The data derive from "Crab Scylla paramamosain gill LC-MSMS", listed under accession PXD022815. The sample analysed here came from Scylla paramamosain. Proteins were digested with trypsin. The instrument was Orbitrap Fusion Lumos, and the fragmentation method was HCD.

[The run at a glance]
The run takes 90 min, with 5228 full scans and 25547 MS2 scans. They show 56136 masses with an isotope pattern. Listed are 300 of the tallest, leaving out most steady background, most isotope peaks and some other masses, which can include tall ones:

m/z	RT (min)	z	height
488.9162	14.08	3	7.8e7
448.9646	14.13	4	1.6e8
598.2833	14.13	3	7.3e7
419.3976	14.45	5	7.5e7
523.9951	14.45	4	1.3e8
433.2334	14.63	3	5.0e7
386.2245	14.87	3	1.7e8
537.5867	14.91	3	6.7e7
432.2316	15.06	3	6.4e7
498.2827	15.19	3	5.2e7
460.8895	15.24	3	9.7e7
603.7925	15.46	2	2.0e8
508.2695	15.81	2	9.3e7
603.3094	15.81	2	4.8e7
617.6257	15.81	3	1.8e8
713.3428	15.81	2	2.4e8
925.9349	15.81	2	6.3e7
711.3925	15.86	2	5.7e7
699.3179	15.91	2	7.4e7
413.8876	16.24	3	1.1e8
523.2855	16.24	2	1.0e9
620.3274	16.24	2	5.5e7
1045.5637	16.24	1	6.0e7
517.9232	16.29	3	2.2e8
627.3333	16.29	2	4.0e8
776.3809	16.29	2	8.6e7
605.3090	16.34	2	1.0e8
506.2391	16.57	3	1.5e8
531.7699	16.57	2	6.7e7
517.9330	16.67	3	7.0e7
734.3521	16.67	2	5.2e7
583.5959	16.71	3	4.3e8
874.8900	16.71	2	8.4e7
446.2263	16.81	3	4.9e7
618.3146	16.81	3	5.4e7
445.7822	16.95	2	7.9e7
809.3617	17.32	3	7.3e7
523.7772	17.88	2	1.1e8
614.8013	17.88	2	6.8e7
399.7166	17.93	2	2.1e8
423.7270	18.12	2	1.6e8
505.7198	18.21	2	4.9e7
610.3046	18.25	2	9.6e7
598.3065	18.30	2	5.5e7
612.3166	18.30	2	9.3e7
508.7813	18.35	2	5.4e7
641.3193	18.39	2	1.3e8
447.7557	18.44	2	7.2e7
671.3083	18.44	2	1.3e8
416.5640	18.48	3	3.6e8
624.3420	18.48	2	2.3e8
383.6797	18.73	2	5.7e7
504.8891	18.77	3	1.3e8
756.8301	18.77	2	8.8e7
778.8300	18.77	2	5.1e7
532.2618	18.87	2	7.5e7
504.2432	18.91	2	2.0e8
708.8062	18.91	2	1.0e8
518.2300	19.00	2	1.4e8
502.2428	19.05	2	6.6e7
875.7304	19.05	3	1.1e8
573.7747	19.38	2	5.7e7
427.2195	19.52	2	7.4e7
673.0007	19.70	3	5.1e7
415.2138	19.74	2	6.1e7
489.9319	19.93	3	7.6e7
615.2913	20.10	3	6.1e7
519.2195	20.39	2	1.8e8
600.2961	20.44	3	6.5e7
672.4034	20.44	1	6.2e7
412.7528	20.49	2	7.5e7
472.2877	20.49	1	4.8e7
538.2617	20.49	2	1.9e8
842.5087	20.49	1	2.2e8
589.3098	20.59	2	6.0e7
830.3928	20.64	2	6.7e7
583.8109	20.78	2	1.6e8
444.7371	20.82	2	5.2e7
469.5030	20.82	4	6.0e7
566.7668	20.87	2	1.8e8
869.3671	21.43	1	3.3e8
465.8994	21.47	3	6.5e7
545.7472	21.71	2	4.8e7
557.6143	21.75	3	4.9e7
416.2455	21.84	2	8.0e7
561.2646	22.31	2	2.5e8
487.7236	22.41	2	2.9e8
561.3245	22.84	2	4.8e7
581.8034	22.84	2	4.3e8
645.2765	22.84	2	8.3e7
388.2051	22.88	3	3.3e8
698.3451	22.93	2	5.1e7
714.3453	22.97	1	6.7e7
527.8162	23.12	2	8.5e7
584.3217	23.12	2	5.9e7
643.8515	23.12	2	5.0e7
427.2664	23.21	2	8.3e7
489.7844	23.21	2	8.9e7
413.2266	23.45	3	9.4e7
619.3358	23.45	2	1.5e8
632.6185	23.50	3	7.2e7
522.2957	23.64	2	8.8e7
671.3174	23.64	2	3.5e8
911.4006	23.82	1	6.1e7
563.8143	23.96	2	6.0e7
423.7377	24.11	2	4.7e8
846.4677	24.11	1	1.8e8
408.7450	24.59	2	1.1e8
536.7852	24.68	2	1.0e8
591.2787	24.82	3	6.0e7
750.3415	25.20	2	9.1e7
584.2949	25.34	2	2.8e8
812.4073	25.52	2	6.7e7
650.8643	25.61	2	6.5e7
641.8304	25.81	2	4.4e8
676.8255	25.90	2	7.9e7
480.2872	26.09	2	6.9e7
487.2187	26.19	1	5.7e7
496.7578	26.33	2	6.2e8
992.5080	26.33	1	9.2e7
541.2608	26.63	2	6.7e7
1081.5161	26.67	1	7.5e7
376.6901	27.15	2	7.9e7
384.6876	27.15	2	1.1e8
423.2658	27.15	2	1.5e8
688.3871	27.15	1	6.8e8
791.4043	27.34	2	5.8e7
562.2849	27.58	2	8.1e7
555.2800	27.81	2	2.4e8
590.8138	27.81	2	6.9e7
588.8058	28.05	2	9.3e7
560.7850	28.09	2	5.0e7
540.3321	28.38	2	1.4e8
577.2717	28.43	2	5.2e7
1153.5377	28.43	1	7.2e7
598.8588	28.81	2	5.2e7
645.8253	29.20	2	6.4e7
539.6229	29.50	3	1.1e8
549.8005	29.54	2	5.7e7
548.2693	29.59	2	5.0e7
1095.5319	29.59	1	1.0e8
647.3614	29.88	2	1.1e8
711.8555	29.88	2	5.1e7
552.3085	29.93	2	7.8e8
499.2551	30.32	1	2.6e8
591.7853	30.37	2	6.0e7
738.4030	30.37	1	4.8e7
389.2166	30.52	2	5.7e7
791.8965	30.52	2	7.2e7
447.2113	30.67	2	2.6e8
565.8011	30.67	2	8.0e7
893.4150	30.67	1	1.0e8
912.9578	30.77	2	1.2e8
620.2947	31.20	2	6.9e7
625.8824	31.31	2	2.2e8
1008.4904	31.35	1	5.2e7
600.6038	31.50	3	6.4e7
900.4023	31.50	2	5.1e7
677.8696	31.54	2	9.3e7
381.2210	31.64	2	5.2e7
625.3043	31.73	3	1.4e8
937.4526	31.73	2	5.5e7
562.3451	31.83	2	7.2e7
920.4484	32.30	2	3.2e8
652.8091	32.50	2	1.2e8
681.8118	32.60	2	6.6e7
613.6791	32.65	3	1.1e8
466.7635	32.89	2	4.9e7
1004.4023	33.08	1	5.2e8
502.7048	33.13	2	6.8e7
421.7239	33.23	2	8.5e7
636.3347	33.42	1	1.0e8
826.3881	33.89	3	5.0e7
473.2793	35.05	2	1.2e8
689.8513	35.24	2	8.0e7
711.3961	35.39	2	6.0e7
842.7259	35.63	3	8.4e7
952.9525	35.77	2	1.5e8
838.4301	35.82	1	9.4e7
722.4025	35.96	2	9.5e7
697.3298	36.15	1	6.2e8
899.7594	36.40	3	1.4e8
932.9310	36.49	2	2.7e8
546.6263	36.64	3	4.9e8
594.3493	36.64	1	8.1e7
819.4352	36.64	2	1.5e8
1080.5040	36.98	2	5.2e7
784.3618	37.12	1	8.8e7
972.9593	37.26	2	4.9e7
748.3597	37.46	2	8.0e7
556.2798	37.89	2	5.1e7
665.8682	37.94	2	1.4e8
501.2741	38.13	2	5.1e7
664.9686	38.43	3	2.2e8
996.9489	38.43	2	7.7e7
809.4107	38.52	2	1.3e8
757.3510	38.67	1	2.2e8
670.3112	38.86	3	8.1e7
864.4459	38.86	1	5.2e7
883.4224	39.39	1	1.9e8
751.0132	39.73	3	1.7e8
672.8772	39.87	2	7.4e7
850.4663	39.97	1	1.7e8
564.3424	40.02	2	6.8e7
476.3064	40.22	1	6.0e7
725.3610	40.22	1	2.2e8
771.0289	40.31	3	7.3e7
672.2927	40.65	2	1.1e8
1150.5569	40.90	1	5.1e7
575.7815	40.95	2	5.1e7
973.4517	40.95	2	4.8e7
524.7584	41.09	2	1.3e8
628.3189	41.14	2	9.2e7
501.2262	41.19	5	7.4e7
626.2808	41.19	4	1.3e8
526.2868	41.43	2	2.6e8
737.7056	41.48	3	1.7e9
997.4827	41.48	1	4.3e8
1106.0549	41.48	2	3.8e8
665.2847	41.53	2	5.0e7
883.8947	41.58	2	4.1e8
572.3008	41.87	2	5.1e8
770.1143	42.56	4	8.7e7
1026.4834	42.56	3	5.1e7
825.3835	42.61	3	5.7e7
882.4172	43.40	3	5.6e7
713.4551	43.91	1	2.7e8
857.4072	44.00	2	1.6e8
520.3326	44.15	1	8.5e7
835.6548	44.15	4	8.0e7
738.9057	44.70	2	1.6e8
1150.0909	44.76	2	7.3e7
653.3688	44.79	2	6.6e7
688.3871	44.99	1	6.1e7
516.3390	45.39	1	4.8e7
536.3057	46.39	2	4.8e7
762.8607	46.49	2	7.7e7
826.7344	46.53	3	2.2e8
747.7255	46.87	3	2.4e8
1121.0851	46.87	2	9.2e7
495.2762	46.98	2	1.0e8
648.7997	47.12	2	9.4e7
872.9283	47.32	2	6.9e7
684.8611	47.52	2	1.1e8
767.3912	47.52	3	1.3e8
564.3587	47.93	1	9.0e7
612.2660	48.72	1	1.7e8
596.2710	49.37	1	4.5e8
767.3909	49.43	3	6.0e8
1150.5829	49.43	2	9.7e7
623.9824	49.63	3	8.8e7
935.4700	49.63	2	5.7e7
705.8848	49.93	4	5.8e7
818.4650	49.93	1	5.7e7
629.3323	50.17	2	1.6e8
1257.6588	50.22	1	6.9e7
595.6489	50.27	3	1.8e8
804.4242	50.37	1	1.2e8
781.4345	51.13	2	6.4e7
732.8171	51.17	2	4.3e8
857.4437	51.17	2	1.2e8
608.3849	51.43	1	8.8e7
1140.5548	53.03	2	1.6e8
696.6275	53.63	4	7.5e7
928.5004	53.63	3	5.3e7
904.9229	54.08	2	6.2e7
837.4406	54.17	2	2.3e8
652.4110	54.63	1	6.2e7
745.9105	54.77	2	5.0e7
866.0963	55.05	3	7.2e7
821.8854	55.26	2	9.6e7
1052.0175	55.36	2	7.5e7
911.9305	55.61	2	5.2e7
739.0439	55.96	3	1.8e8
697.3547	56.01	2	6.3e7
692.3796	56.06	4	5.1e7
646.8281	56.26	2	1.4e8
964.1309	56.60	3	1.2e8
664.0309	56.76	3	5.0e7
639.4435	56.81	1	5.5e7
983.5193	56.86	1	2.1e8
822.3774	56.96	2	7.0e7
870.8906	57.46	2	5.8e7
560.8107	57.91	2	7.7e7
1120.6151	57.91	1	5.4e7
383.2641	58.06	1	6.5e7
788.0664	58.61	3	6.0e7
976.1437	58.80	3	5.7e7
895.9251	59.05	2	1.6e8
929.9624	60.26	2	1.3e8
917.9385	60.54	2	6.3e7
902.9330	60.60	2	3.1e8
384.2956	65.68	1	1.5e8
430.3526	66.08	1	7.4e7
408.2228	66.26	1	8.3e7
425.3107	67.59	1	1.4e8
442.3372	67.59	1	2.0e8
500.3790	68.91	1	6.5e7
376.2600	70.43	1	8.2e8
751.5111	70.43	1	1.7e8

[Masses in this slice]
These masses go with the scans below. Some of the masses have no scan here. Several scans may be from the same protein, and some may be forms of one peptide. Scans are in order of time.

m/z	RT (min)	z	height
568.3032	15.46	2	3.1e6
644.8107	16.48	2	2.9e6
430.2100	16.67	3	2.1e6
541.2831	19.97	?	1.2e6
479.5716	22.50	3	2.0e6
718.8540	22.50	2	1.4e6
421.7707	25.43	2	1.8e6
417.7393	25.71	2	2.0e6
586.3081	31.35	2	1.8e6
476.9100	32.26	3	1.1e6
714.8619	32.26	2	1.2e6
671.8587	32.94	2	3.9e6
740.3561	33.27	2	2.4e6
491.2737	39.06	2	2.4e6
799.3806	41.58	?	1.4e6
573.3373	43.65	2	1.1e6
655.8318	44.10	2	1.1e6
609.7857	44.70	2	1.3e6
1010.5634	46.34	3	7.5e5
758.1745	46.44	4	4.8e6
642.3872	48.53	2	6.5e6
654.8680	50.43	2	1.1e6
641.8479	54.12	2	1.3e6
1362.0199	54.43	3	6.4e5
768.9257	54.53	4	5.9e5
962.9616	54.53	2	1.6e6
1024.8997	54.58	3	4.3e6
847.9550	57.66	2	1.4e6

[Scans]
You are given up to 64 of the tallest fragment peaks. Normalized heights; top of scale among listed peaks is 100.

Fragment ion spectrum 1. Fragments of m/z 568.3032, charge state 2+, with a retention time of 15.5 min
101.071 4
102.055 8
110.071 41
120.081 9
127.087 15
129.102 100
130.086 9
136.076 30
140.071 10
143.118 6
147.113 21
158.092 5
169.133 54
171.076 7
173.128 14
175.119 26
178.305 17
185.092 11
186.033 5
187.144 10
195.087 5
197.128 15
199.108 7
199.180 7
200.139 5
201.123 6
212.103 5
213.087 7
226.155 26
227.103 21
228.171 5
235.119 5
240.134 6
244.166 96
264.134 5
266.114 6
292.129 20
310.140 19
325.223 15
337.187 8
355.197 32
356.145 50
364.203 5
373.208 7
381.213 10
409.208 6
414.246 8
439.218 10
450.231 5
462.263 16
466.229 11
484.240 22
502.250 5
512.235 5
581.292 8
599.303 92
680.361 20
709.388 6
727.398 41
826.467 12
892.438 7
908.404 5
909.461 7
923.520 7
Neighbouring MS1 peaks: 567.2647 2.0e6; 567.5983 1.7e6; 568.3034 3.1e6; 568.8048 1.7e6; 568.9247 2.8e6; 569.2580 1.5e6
Sequence: (pyro)-QTPVKPEEPK (99%)
From: Uncharacterized protein (O3P69_001534, A0AAW0UY49)
Fragment matches: 147.113: y1; 244.166: y2; 373.208: y3; 502.250: y4; 599.303: y5; 727.398: y6; 364.203: y6++; 826.467: y7; 923.520: y8; 462.263: y8++; 213.087: b2; 310.140: b3; 409.208: b4; 892.438: b8; 129.102: y1-H2O; 130.086: y1-NH3; 226.155: y2-H2O; 355.197: y3-H2O; 484.240: y4-H2O; 581.292: y5-H2O; 709.388: y6-H2O; 292.129: b3-H2O; 185.092: a2; 381.213: a4; 169.133: int(PV-CO); 197.128: int(PV); 199.108: int(TP); 227.103: int(PE); 228.171: int(VK); 325.223: int(PVK); 356.145: int(PEE); 680.361: int(PVKPEE); 101.071: imm(Q); 102.055: imm(E)

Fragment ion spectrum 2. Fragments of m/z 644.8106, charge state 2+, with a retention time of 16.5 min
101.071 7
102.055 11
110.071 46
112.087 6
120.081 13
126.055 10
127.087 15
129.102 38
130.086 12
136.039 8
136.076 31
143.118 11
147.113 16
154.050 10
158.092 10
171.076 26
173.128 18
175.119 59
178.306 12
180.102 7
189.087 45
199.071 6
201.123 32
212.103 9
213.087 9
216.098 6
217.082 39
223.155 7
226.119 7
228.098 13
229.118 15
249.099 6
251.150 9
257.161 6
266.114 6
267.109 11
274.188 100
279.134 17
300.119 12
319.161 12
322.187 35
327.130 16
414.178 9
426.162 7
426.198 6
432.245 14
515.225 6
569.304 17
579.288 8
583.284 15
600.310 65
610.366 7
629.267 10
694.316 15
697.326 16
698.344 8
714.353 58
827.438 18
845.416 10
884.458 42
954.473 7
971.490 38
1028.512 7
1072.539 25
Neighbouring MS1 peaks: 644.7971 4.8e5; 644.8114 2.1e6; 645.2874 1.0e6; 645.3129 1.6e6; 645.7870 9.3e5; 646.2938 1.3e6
Sequence: VENTFEHIGDK (99%)
From: Uncharacterized protein (O3P69_001534, A0AAW0UY49)
Fragment matches: 147.113: y1; 319.161: y3; 432.245: y4; 569.304: y5; 698.344: y6; 845.416: y7; 229.118: b2; 129.102: y1-H2O; 130.086: y1-NH3; 426.198: b4-H2O; 201.123: a2; 102.055: imm(E); 110.071: imm(H); 120.081: imm(F)

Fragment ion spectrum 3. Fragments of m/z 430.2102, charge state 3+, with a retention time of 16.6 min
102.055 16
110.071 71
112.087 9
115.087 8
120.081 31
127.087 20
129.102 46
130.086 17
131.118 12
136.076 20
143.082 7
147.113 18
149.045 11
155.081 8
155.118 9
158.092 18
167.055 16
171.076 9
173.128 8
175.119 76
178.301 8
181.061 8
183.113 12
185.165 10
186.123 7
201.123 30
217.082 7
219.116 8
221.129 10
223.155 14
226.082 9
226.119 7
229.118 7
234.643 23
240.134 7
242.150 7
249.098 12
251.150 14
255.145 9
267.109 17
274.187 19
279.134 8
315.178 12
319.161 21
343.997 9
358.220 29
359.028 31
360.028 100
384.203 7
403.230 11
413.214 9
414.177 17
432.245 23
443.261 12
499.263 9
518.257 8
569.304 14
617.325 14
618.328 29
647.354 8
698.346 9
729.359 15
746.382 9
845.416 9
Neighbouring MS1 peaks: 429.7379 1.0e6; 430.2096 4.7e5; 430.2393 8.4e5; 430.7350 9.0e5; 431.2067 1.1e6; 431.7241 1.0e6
The same neutral mass as scan 2, at another charge and at about the same time. The peaks in common include that scan's b2, y1, y3, y4, y5, y6 and y7.
Sequence: VENTFEHIGDK (99%)
From: Uncharacterized protein (O3P69_001534, A0AAW0UY49)
Fragment matches: 147.113: y1; 319.161: y3; 432.245: y4; 569.304: y5; 698.346: y6; 845.416: y7; 229.118: b2; 129.102: y1-H2O; 130.086: y1-NH3; 201.123: a2; 414.177: int(FEH); 102.055: imm(E); 110.071: imm(H); 120.081: imm(F)

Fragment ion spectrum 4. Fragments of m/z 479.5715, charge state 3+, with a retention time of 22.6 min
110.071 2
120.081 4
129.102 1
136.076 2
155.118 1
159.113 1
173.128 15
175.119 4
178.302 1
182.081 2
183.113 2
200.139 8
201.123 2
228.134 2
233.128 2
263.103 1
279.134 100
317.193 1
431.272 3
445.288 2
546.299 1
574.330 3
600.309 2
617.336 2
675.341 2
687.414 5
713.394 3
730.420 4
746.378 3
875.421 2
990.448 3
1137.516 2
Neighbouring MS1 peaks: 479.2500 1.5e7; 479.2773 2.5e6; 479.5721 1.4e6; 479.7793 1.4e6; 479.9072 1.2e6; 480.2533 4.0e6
Sequence: VSIFDEAEDKQR (90%)
From: Epidermal cell surface receptor (O3P69_006595, A0AAW0U3A4)
Fragment matches: 175.119: y1; 431.272: y3; 546.299: y4; 675.341: y5; 746.378: y6; 875.421: y7; 990.448: y8; 1137.516: y9; 159.113: a2; 120.081: imm(F)

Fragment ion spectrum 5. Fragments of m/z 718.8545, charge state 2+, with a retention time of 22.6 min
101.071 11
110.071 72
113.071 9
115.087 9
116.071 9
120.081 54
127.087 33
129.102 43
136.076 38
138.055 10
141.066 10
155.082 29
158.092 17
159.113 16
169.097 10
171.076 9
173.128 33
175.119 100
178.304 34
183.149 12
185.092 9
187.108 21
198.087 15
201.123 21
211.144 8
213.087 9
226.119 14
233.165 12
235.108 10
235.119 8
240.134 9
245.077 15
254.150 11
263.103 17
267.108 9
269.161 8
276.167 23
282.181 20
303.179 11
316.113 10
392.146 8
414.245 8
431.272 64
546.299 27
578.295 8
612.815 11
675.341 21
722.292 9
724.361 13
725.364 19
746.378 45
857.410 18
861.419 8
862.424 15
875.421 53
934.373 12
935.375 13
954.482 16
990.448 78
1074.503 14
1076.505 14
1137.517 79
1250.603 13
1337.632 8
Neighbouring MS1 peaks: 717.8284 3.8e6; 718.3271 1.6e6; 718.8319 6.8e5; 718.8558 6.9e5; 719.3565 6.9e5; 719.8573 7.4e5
The same neutral mass as scan 4, at another charge and at about the same time. Shared peaks include scan 4's y1, y3, y4, y5, y6, y7, y8 and y9.
Sequence: VSIFDEAEDKQR (99%)
From: Epidermal cell surface receptor (O3P69_006595, A0AAW0U3A4)
Fragment matches: 175.119: y1; 303.179: y2; 431.272: y3; 546.299: y4; 675.341: y5; 746.378: y6; 875.421: y7; 990.448: y8; 1137.517: y9; 1250.603: y10; 1337.632: y11; 187.108: b2; 158.092: y1-NH3; 414.245: y3-NH3; 857.410: y7-H2O; 169.097: b2-H2O; 282.181: b3-H2O; 159.113: a2; 173.128: int(SI-CO); 201.123: int(SI); 235.108: int(FD-CO); 245.077: int(DE); 263.103: int(FD); 316.113: int(DEA); 392.146: int(FDE); 101.071: imm(Q); 120.081: imm(F)

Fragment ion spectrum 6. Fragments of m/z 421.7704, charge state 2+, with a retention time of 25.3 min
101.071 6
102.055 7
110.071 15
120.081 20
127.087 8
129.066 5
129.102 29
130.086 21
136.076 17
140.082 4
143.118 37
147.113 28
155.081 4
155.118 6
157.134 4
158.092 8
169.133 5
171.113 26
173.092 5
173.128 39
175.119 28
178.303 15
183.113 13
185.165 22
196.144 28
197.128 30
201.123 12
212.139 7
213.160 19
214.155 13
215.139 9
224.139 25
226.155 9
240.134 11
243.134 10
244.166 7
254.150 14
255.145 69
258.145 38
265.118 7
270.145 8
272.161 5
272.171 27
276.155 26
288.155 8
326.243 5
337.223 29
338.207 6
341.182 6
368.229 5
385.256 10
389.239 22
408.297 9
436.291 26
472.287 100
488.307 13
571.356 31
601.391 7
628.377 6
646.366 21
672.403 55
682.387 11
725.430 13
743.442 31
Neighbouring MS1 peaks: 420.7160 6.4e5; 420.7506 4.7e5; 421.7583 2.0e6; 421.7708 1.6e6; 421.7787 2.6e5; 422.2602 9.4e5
Sequence: QLLVIEK (99%)
From: Uncharacterized protein (O3P69_001534, A0AAW0UY49)
Fragment matches: 147.113: y1; 276.155: y2; 389.239: y3; 488.307: y4; 601.391: y5; 129.102: y1-H2O; 130.086: y1-NH3; 258.145: y2-H2O; 224.139: b2-H2O; 337.223: b3-H2O; 338.207: b3-NH3; 436.291: b4-H2O; 101.071: a1; 214.155: a2; 326.243: int(LLV); 102.055: imm(E)

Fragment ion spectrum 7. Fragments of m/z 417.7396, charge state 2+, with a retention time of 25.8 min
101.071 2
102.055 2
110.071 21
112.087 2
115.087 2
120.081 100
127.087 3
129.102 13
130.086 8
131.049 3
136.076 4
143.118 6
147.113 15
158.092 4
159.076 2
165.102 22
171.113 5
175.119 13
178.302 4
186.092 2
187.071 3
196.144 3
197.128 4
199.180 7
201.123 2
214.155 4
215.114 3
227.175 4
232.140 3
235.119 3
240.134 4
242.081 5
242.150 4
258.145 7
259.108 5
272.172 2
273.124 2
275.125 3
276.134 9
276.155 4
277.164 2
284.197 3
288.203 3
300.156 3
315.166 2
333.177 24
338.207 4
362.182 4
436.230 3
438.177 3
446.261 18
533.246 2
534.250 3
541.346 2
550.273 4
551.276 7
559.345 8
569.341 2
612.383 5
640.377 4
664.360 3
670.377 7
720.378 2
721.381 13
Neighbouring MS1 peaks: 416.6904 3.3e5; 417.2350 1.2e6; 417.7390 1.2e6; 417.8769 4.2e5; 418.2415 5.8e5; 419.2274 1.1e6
Sequence: FQILGEK (99%)
From: Uncharacterized protein (O3P69_001534, A0AAW0UY49)
Fragment matches: 147.113: y1; 276.155: y2; 333.177: y3; 446.261: y4; 559.345: y5; 276.134: b2; 129.102: y1-H2O; 130.086: y1-NH3; 258.145: y2-H2O; 315.166: y3-H2O; 670.377: y6-NH3; 259.108: b2-NH3; 143.118: int(LG-CO); 159.076: int(GE-CO); 171.113: int(LG); 187.071: int(GE); 199.180: int(IL-CO); 214.155: int(QI-CO); 227.175: int(IL); 242.150: int(QI); 284.197: int(ILG); 300.156: int(LGE); 101.071: imm(Q); 102.055: imm(E); 120.081: imm(F)

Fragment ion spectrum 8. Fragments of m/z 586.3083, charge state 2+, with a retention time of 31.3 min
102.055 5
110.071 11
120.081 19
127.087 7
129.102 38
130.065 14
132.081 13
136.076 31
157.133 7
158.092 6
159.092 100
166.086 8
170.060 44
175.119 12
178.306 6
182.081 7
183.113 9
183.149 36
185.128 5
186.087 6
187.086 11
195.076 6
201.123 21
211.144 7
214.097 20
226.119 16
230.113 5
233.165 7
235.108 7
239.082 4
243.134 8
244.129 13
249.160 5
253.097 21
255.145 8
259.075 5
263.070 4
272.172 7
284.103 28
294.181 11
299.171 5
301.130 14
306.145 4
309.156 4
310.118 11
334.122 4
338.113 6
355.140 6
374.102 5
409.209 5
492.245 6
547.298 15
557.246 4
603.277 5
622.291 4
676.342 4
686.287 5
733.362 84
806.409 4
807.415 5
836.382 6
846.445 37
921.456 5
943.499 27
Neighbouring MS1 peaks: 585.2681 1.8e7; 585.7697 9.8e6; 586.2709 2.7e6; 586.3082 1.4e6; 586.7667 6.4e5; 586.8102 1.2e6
Sequence: EVPIGEFQPR (99%)
From: Epidermal cell surface receptor (O3P69_006595, A0AAW0U3A4)
Fragment matches: 175.119: y1; 272.172: y2; 547.298: y4; 676.342: y5; 733.362: y6; 846.445: y7; 943.499: y8; 158.092: y1-NH3; 255.145: y2-NH3; 102.055: a1; 201.123: a2; 120.081: imm(F)

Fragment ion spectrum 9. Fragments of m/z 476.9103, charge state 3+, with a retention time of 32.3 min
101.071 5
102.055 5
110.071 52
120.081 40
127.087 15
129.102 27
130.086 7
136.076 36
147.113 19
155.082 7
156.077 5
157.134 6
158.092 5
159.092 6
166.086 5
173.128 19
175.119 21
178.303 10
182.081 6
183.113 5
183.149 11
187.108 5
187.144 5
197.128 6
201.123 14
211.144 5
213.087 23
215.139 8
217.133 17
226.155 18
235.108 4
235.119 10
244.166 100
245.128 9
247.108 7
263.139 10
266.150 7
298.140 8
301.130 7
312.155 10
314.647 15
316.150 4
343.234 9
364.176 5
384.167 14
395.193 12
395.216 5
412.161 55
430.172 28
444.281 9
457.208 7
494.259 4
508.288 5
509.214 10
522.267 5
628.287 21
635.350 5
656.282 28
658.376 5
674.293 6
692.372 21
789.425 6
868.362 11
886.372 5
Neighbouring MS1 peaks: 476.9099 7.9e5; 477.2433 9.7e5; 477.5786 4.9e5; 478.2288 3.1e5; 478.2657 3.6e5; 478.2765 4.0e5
Sequence: EYHPFPDVTVPK (99%)
From: Uncharacterized protein (O3P69_001534, A0AAW0UY49)
Fragment matches: 147.113: y1; 244.166: y2; 343.234: y3; 444.281: y4; 658.376: y6; 430.172: b3; 674.293: b5; 886.372: b7; 129.102: y1-H2O; 130.086: y1-NH3; 226.155: y2-H2O; 412.161: b3-H2O; 509.214: b4-H2O; 656.282: b5-H2O; 868.362: b7-H2O; 102.055: a1; 173.128: int(VT-CO); 183.113: int(VT-H2O); 197.128: int(VP); 201.123: int(VT); 213.087: int(PD); 217.133: int(PF-CO); 235.119: int(HP); 245.128: int(PF); 298.140: int(DVT-H2O); 301.130: int(YH); 312.155: int(PDV); 316.150: int(DVT); 457.208: int(PFPD); 110.071: imm(H); 120.081: imm(F); 136.076: imm(Y)

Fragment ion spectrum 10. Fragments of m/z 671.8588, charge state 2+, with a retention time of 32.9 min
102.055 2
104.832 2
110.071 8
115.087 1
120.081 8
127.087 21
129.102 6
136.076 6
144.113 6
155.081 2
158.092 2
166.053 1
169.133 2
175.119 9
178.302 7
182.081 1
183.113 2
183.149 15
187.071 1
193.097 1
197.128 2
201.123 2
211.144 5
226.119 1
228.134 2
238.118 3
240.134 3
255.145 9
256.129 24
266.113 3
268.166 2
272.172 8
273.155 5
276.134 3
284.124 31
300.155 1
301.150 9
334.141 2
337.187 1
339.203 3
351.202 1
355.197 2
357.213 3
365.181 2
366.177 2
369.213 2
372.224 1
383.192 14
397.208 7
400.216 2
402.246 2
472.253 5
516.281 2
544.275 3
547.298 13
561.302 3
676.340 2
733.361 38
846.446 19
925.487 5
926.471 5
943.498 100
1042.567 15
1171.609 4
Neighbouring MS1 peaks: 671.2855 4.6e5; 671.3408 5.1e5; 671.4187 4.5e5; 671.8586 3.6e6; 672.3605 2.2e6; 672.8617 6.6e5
Against scan 8, the neutral mass is about 171.10 Da heavier. Shared peaks include scan 8's y1, y2, y4, y5, y6 and y7.
Sequence: K(carb)EVPIGEFQPR (85%); or (carb)-KEVPIGEFQPR (5%)
Localization is not certain.
From: Epidermal cell surface receptor (O3P69_006595, A0AAW0U3A4)
Fragment matches, assuming the first: 175.119: y1; 272.172: y2; 547.298: y4; 676.340: y5; 733.361: y6; 846.446: y7; 1042.567: y9; 1171.609: y10; 301.150: b2; 400.216: b3; 158.092: y1-NH3; 255.145: y2-NH3; 284.124: b2-NH3; 383.192: b3-NH3; 144.113: a1; 273.155: a2; 372.224: a3; 169.133: int(VP-CO); 183.149: int(PI-CO); 187.071: int(GE); 197.128: int(VP); 211.144: int(PI); 226.119: int(QP); 268.166: int(PIG); 276.134: int(FQ); 300.155: int(IGE); 334.141: int(GEF); 397.208: int(PIGE); 544.275: int(PIGEF); 102.055: imm(E); 120.081: imm(F)

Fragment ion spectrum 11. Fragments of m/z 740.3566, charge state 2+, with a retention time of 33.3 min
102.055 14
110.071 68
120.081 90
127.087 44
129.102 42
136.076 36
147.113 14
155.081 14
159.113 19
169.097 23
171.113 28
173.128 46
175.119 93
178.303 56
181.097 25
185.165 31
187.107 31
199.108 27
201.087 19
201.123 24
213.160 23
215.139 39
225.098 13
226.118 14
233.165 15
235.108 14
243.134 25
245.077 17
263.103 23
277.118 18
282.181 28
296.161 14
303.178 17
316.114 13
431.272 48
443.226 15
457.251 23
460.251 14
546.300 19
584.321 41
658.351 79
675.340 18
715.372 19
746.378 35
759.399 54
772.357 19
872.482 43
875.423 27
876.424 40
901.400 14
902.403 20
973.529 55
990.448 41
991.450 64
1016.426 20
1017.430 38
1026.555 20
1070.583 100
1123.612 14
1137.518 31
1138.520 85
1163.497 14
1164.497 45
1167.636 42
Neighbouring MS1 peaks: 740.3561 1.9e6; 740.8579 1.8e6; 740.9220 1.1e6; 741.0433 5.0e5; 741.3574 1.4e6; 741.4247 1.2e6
Sequence: unassigned

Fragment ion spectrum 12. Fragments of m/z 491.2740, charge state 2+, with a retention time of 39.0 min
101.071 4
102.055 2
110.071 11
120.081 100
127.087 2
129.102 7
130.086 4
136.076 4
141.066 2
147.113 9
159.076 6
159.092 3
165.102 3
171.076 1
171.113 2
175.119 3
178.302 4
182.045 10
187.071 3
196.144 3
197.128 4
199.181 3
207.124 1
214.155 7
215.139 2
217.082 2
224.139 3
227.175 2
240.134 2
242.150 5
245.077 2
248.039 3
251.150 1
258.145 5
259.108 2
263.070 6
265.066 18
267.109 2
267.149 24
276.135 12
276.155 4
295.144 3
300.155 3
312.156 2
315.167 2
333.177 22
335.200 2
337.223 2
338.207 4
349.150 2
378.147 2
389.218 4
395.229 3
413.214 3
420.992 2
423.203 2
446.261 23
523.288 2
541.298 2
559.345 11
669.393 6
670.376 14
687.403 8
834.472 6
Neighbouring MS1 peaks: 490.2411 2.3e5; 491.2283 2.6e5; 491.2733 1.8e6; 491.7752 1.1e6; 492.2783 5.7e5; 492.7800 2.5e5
Against scan 7, the neutral mass is about 147.07 Da heavier. Shared peaks include that scan's y1, y2, y3, y4 and y5. Moved by the same mass: scan 7's b2 to 423.203 (b3 here).
Sequence: FFQILGEK (99%)
From: Uncharacterized protein (O3P69_001534, A0AAW0UY49)
Fragment matches: 147.113: y1; 276.155: y2; 333.177: y3; 446.261: y4; 559.345: y5; 687.403: y6; 834.472: y7; 295.144: b2; 423.203: b3; 129.102: y1-H2O; 130.086: y1-NH3; 258.145: y2-H2O; 315.167: y3-H2O; 669.393: y6-H2O; 670.376: y6-NH3; 335.200: y6-H2O++; 267.149: a2; 159.076: int(GE-CO); 171.113: int(LG); 187.071: int(GE); 199.181: int(IL-CO); 214.155: int(QI-CO); 227.175: int(IL); 242.150: int(QI); 276.135: int(FQ); 300.155: int(LGE); 389.218: int(FQI); 101.071: imm(Q); 102.055: imm(E); 120.081: imm(F)

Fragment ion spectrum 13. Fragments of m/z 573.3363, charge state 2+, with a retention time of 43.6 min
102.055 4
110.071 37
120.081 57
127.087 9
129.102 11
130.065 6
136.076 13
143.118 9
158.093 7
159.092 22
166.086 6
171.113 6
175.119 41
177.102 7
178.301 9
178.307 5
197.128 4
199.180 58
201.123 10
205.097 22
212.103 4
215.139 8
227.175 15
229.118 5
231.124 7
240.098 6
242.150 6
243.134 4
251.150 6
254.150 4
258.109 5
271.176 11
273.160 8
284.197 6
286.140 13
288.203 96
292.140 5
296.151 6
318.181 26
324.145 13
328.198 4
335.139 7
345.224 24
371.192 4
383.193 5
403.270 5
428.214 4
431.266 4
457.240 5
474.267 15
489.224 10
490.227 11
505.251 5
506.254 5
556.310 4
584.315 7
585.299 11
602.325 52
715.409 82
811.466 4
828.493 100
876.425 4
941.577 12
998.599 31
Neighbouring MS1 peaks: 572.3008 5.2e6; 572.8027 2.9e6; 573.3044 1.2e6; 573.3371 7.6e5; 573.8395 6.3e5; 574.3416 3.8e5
Sequence: FGILIQEGIR (99%)
From: Uncharacterized protein (O3P69_001534, A0AAW0UY49)
Fragment matches: 175.119: y1; 288.203: y2; 345.224: y3; 474.267: y4; 602.325: y5; 715.409: y6; 828.493: y7; 941.577: y8; 998.599: y9; 205.097: b2; 318.181: b3; 431.266: b4; 158.093: y1-NH3; 271.176: y2-NH3; 328.198: y3-NH3; 457.240: y4-NH3; 584.315: y5-H2O; 585.299: y5-NH3; 811.466: y7-NH3; 177.102: a2; 403.270: a4; 143.118: int(GI-CO); 171.113: int(GI); 199.180: int(IL-CO); 227.175: int(IL); 240.098: int(QE-H2O); 242.150: int(IQ); 258.109: int(QE); 284.197: int(GIL); 371.192: int(IQE); 428.214: int(IQEG); 102.055: imm(E); 120.081: imm(F)

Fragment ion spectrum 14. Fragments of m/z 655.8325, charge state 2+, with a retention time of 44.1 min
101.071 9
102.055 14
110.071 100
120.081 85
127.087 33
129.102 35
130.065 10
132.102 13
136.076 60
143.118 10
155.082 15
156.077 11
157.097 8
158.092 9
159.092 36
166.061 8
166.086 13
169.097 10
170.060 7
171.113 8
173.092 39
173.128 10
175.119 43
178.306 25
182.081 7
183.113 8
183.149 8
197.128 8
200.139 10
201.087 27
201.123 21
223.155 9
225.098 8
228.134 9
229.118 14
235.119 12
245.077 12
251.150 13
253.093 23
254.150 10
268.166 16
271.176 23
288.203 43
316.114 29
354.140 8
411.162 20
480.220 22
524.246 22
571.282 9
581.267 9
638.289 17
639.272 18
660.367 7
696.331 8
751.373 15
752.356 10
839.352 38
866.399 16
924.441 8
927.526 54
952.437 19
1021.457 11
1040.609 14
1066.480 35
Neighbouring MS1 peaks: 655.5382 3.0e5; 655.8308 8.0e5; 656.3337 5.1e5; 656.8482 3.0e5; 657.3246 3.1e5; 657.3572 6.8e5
Sequence: AEDLGTHDLNIL (99%)
From: Epidermal cell surface receptor (O3P69_006595, A0AAW0U3A4)
Fragment matches: 132.102: y1; 201.087: b2; 316.114: b3; 839.352: b8; 952.437: b9; 1066.480: b10; 173.092: a2; 924.441: a9; 354.140: int(THD); 411.162: int(GTHD); 480.220: int(HDLN); 102.055: imm(E); 110.071: imm(H)

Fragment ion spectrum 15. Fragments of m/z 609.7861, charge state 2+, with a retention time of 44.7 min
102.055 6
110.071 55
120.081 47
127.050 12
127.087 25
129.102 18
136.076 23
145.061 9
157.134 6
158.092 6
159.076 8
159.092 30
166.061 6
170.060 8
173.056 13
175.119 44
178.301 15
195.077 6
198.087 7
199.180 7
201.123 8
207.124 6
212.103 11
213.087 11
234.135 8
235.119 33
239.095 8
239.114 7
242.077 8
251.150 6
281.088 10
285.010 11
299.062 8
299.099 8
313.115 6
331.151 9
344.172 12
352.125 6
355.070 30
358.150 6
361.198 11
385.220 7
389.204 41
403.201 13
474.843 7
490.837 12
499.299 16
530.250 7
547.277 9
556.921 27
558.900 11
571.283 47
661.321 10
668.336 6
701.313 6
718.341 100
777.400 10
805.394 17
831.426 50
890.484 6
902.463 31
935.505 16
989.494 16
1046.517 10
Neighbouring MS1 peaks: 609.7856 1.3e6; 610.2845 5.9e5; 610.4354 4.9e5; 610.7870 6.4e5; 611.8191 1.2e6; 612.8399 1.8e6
Sequence: GDGSAIGNWWR (99%)
From: Uncharacterized protein (O3P69_001534, A0AAW0UY49)
Fragment matches: 175.119: y1; 361.198: y2; 547.277: y3; 661.321: y4; 718.341: y5; 831.426: y6; 902.463: y7; 989.494: y8; 1046.517: y9; 173.056: b2; 158.092: y1-NH3; 344.172: y2-NH3; 530.250: y3-NH3; 701.313: y5-NH3; 299.099: b4-H2O; 145.061: a2; 358.150: int(GNW); 159.092: imm(W)

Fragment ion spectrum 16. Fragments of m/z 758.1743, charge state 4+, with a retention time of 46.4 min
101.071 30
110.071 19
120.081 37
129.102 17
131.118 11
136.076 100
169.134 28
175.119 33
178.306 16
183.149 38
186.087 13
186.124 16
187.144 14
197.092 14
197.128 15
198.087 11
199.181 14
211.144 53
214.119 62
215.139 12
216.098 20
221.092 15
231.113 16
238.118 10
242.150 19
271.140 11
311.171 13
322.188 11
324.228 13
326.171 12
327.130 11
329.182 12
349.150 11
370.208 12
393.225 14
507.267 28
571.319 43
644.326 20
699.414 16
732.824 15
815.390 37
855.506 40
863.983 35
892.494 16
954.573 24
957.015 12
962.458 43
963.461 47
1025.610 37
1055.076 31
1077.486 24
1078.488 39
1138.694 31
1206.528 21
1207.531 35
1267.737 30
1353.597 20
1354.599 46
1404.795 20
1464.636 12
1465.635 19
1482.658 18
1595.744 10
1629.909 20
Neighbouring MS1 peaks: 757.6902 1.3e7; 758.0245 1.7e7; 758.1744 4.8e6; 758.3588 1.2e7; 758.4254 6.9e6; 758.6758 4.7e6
Sequence: VNVGVEPLLPVEGPPQHEIAVGVKPEVAR (99%)
From: Uncharacterized protein (O3P69_001534, A0AAW0UY49)
Fragment matches: 175.119: y1; 571.319: y5; 699.414: y6; 855.506: y8; 954.573: y9; 1025.610: y10; 1138.694: y11; 1267.737: y12; 1404.795: y13; 1629.909: y15; 863.983: y16++; 892.494: y17++; 957.015: y18++; 1055.076: y20++; 214.119: b2; 370.208: b4; 197.092: b2-NH3; 186.124: a2; 271.140: int(NVG); 324.228: int(PLL); 326.171: int(VEP); 101.071: imm(Q); 110.071: imm(H)

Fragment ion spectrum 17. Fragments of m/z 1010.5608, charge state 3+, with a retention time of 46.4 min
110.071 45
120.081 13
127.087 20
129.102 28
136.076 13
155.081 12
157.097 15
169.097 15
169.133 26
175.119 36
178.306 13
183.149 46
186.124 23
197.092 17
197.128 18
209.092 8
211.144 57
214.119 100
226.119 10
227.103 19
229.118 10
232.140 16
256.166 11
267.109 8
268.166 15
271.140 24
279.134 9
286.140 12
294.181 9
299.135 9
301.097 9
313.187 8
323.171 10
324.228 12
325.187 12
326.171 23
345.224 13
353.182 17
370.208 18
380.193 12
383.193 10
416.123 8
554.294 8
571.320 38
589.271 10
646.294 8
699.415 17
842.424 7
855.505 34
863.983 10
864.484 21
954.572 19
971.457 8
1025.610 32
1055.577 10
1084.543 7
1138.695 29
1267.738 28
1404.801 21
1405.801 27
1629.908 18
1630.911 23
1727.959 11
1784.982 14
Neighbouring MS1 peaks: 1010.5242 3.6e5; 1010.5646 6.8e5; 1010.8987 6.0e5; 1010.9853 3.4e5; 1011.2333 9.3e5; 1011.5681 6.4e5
The same neutral mass as scan 16, in a different charge state and at about the same time. The peaks in common include scan 16's y8, y9, y10, y11, y12, y13, y15 and y16++.
Sequence: VNVGVEPLLPVEGPPQHEIAVGVKPEVAR (99%)
From: Uncharacterized protein (O3P69_001534, A0AAW0UY49)
Fragment matches: 175.119: y1; 345.224: y3; 571.320: y5; 699.415: y6; 855.505: y8; 954.572: y9; 1025.610: y10; 1138.695: y11; 1267.738: y12; 1404.801: y13; 1629.908: y15; 863.983: y16++; 214.119: b2; 313.187: b3; 370.208: b4; 554.294: y5-NH3; 197.092: b2-NH3; 353.182: b4-NH3; 186.124: a2; 127.087: int(GP-CO); 129.102: int(VG-CO); 155.081: int(GP); 157.097: int(VG); 169.133: int(PV-CO); 183.149: int(PL-CO); 197.128: int(PV); 209.092: int(EP-H2O); 211.144: int(PL); 226.119: int(PQ); 227.103: int(EP); 229.118: int(VE); 256.166: int(VGV); 267.109: int(HE); 271.140: int(NVG); 286.140: int(GVE); 323.171: int(PPQ); 324.228: int(PLL); 326.171: int(VEP); 380.193: int(HEI); 383.193: int(GVEP); 589.271: int(PPQHE); 110.071: imm(H); 1405.801: y13 iso1; 1630.911: y15 iso1

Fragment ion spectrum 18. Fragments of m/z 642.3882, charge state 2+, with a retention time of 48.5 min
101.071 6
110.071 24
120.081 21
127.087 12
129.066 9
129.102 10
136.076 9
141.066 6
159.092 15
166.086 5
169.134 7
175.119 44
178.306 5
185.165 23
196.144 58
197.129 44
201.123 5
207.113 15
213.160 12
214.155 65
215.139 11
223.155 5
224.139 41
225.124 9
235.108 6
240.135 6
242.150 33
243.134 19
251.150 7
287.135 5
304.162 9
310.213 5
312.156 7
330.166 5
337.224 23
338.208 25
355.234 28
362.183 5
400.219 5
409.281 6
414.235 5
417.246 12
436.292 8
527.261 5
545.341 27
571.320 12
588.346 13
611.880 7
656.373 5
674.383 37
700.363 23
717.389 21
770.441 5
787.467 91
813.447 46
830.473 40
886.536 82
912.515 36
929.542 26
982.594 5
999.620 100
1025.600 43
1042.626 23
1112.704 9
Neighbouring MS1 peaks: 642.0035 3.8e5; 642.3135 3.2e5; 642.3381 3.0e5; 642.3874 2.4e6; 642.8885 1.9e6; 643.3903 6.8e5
Against scan 6, the neutral mass is about 441.24 Da heavier. Moved by the same mass: scan 6's y1 to 588.346 (y4 here), y2 to 717.389 (y5 here), y3 to 830.473 (y6 here), y4 to 929.542 (y7 here), y5 to 1042.626 (y8 here).
Sequence: QLLVIEK(carb)LER (90%)
From: Uncharacterized protein (O3P69_001534, A0AAW0UY49)
Fragment matches: 175.119: y1; 304.162: y2; 417.246: y3; 588.346: y4; 717.389: y5; 830.473: y6; 929.542: y7; 1042.626: y8; 242.150: b2; 355.234: b3; 287.135: y2-NH3; 400.219: y3-NH3; 571.320: y4-NH3; 700.363: y5-NH3; 813.447: y6-NH3; 912.515: y7-NH3; 1025.600: y8-NH3; 224.139: b2-H2O; 225.124: b2-NH3; 337.224: b3-H2O; 338.208: b3-NH3; 436.292: b4-H2O; 101.071: a1; 214.155: a2; 185.165: int(LV-CO); 213.160: int(LV); 215.139: int(IE-CO); 243.134: int(IE); 414.235: int(IEK(carb))

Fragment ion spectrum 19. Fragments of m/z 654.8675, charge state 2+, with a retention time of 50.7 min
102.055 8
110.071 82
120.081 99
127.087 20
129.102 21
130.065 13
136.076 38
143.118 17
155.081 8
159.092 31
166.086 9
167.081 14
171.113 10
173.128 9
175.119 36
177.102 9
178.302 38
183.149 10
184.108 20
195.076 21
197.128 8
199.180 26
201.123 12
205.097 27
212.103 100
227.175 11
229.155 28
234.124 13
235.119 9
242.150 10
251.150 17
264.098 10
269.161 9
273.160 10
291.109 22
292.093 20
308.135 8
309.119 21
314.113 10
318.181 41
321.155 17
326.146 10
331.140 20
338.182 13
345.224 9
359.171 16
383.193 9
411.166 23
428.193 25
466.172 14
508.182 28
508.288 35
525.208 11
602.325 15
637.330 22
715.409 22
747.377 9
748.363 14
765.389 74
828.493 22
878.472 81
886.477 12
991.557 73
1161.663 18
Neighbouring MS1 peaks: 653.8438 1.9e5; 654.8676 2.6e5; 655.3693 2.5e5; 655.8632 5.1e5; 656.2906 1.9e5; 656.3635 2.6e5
Relative to scan 13, the neutral mass is about 163.06 Da heavier. Shared peaks include that scan's b2 and b3. Shifted by that mass: scan 13's y1 to 338.182 (y2 here), y3 to 508.288 (y4 here), y4 to 637.330 (y5 here), y5 to 765.389 (y6 here), y6 to 878.472 (y7 here).
Sequence: FGILIQEGIRY (99%)
From: Uncharacterized protein (O3P69_001534, A0AAW0UY49)
Fragment matches: 338.182: y2; 508.288: y4; 637.330: y5; 765.389: y6; 878.472: y7; 991.557: y8; 1161.663: y10; 205.097: b2; 318.181: b3; 321.155: y2-NH3; 747.377: y6-H2O; 748.363: y6-NH3; 177.102: a2; 102.055: imm(E); 120.081: imm(F); 136.076: imm(Y)

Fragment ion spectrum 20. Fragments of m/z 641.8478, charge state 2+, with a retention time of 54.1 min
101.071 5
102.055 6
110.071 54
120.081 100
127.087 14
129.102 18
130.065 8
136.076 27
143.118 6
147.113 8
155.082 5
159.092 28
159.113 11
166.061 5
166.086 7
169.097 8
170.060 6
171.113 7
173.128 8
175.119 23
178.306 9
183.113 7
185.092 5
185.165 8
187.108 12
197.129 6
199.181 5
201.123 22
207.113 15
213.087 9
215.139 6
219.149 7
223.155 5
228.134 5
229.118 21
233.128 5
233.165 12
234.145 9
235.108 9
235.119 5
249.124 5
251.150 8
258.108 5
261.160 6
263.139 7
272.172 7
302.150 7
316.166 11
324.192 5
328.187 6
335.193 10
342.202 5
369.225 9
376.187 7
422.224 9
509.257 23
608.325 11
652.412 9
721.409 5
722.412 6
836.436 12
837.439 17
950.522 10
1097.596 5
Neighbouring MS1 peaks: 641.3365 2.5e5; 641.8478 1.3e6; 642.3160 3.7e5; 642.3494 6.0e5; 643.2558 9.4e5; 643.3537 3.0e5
Sequence: VSFLDLVSSTSK (99%)
From: Epidermal cell surface receptor (O3P69_006595, A0AAW0U3A4)
Fragment matches: 147.113: y1; 234.145: y2; 335.193: y3; 422.224: y4; 509.257: y5; 608.325: y6; 721.409: y7; 836.436: y8; 187.108: b2; 129.102: y1-H2O; 169.097: b2-H2O; 316.166: b3-H2O; 159.113: a2; 328.187: int(DLV); 342.202: int(LDL); 376.187: int(FLD); 120.081: imm(F)

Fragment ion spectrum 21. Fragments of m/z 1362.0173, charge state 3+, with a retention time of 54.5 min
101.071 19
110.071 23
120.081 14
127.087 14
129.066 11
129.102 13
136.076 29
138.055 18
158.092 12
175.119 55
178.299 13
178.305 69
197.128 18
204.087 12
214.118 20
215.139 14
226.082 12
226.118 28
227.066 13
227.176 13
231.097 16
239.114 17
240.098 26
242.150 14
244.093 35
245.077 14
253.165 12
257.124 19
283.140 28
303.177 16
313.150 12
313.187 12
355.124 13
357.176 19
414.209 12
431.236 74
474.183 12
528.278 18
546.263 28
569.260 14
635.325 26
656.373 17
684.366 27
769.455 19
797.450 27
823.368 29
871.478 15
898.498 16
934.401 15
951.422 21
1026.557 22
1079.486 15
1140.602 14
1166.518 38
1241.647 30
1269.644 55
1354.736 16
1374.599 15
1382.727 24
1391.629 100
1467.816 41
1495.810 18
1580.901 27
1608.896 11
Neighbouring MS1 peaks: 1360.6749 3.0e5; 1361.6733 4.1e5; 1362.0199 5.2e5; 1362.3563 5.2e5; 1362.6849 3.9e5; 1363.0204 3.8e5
Sequence: LREEGVLTQNEIIILTEDQIQQQPQSQQNYDQQR with an M+1 precursor (98%)
From: Uncharacterized protein (O3P69_001534, A0AAW0UY49)
Fragment matches: 175.119: y1; 303.177: y2; 431.236: y3; 546.263: y4; 823.368: y6; 951.422: y7; 1079.486: y8; 1166.518: y9; 1391.629: y11; 528.278: b4; 684.366: b6; 797.450: b7; 898.498: b8; 1026.557: b9; 1140.602: b10; 1269.644: b11; 635.325: b11++; 1382.727: b12; 1495.810: b13; 1608.896: b14; 158.092: y1-NH3; 414.209: y3-NH3; 934.401: y7-NH3; 1374.599: y11-NH3; 253.165: b2-NH3; 127.087: b2-NH3++; 656.373: a6; 769.455: a7; 1241.647: a11; 1354.736: a12; 1467.816: a13; 1580.901: a14; 197.128: int(LT-H2O); 215.139: int(LT); 226.082: int(NE-H2O); 226.118: int(QP); 227.066: int(ED-H2O); 227.176: int(II); 231.097: int(TE); 242.150: int(QI); 244.093: int(NE); 245.077: int(ED); 257.124: int(QQ); 313.150: int(PQS); 357.176: int(NEI); 474.183: int(TEDQ); 101.071: imm(Q); 136.076: imm(Y)

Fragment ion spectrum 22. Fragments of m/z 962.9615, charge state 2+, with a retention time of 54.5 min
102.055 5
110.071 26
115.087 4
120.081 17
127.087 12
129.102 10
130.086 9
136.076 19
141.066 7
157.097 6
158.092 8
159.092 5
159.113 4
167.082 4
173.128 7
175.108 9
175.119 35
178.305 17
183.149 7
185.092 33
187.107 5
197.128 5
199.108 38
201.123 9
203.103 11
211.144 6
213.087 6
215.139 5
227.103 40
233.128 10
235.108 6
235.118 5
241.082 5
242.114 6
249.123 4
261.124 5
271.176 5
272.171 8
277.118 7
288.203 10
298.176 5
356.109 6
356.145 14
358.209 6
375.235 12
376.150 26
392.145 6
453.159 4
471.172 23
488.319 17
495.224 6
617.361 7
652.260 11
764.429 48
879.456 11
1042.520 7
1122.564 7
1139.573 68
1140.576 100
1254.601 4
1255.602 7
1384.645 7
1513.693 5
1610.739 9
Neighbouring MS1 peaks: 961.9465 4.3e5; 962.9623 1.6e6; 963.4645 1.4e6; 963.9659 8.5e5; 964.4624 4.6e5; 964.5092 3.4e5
Sequence: TTLPEEDPYDFEISIR (99%)
From: Epidermal cell surface receptor (O3P69_006595, A0AAW0U3A4)
Fragment matches: 175.119: y1; 288.203: y2; 375.235: y3; 488.319: y4; 617.361: y5; 764.429: y6; 879.456: y7; 1042.520: y8; 1139.573: y9; 1254.601: y10; 203.103: b2; 158.092: y1-NH3; 271.176: y2-NH3; 358.209: y3-NH3; 185.092: b2-H2O; 298.176: b3-H2O; 175.108: a2; 356.145: int(PEE); 376.150: int(DPY); 392.145: int(DFE); 471.172: int(PEED); 652.260: int(PYDFE); 102.055: imm(E); 120.081: imm(F); 136.076: imm(Y)

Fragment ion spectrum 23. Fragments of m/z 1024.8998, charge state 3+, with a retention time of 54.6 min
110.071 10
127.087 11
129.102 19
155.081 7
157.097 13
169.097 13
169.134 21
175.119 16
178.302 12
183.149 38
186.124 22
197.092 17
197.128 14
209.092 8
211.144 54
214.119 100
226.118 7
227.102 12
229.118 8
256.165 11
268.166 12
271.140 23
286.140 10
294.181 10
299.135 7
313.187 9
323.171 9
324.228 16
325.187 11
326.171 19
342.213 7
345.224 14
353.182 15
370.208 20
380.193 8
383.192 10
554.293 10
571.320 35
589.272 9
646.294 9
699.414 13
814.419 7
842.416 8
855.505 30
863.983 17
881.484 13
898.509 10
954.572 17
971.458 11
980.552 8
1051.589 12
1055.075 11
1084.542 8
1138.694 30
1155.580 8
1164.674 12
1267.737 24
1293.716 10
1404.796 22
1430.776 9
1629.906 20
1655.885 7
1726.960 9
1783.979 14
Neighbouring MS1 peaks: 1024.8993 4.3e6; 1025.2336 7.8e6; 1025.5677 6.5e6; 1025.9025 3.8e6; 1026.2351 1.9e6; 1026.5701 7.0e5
Sequence: no reliable match

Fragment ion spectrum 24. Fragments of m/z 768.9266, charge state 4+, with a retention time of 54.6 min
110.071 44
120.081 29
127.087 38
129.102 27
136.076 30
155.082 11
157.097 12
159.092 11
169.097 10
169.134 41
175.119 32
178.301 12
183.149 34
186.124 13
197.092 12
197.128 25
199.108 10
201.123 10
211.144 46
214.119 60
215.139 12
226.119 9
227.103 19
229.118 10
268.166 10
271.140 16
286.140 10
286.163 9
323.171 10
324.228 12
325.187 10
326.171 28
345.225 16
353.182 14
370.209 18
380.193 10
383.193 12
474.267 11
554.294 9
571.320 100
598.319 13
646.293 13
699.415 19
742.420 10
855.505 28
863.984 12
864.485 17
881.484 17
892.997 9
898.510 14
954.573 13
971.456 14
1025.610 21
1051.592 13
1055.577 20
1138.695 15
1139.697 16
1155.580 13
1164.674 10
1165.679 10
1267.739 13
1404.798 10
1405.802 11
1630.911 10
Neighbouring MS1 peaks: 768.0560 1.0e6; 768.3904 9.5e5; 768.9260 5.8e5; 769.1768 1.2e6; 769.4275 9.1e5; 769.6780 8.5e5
Sequence: not identified

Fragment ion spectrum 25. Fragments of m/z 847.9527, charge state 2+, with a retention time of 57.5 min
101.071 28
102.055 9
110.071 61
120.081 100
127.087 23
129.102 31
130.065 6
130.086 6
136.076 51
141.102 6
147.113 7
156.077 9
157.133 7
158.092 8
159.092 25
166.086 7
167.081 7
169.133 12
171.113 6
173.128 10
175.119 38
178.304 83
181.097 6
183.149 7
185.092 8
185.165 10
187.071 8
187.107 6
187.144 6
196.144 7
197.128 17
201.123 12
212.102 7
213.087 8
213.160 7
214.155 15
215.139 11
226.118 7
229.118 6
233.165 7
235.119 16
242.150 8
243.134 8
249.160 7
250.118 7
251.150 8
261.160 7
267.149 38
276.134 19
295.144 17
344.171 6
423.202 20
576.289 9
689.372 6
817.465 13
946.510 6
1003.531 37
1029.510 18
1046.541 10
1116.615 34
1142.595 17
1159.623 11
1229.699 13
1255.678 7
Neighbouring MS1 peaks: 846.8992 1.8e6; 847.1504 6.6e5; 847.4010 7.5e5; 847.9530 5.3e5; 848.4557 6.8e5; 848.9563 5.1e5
Sequence: unknown

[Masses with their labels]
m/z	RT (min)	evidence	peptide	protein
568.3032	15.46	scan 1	(pyro)-QTPVKPEEPK	Uncharacterized protein (A0AAW0UY49)
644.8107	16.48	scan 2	VENTFEHIGDK	Uncharacterized protein (A0AAW0UY49)
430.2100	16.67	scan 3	VENTFEHIGDK	Uncharacterized protein (A0AAW0UY49)
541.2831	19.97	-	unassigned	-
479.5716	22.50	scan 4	VSIFDEAEDKQR	Epidermal cell surface receptor (A0AAW0U3A4)
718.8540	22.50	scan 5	VSIFDEAEDKQR	Epidermal cell surface receptor (A0AAW0U3A4)
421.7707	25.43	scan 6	QLLVIEK	Uncharacterized protein (A0AAW0UY49)
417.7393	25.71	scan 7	FQILGEK	Uncharacterized protein (A0AAW0UY49)
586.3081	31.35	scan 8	EVPIGEFQPR	Epidermal cell surface receptor (A0AAW0U3A4)
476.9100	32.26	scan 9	EYHPFPDVTVPK	Uncharacterized protein (A0AAW0UY49)
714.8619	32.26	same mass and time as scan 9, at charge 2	EYHPFPDVTVPK	Uncharacterized protein (A0AAW0UY49)
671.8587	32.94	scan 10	K(carb)EVPIGEFQPR (site uncertain)	Epidermal cell surface receptor (A0AAW0U3A4)
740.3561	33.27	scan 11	unassigned	-
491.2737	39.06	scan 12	FFQILGEK	Uncharacterized protein (A0AAW0UY49)
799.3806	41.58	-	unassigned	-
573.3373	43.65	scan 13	FGILIQEGIR	Uncharacterized protein (A0AAW0UY49)
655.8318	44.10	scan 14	AEDLGTHDLNIL	Epidermal cell surface receptor (A0AAW0U3A4)
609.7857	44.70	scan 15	GDGSAIGNWWR	Uncharacterized protein (A0AAW0UY49)
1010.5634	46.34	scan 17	VNVGVEPLLPVEGPPQHEIAVGVKPEVAR	Uncharacterized protein (A0AAW0UY49)
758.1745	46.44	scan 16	VNVGVEPLLPVEGPPQHEIAVGVKPEVAR	Uncharacterized protein (A0AAW0UY49)
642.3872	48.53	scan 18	QLLVIEK(carb)LER	Uncharacterized protein (A0AAW0UY49)
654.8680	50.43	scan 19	FGILIQEGIRY	Uncharacterized protein (A0AAW0UY49)
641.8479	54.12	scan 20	VSFLDLVSSTSK	Epidermal cell surface receptor (A0AAW0U3A4)
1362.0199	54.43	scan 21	LREEGVLTQNEIIILTEDQIQQQPQSQQNYDQQR with an M+1 precursor	Uncharacterized protein (A0AAW0UY49)
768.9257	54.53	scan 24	unassigned	-
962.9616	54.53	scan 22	TTLPEEDPYDFEISIR	Epidermal cell surface receptor (A0AAW0U3A4)
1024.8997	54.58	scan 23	unassigned	-
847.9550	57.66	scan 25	unassigned	-

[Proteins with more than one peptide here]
- Scans 1, 2, 3, 6, 7, 9, 12, 13, 15, 16, 17, 18, 19 and 21: 12 peptides of Uncharacterized protein (O3P69_001534, A0AAW0UY49). These scans cover residues 117-128, 180-219, 225-235, 268-278, 292-301, 313-320 and 378-421 of its 430 residues.
- Scans 4, 5, 8, 10, 14, 20 and 22: 6 peptides of Epidermal cell surface receptor (O3P69_006595, A0AAW0U3A4). These scans cover residues 331-341, 357-368, 1171-1182, 1260-1271 and 1660-1675 of its 1756 residues.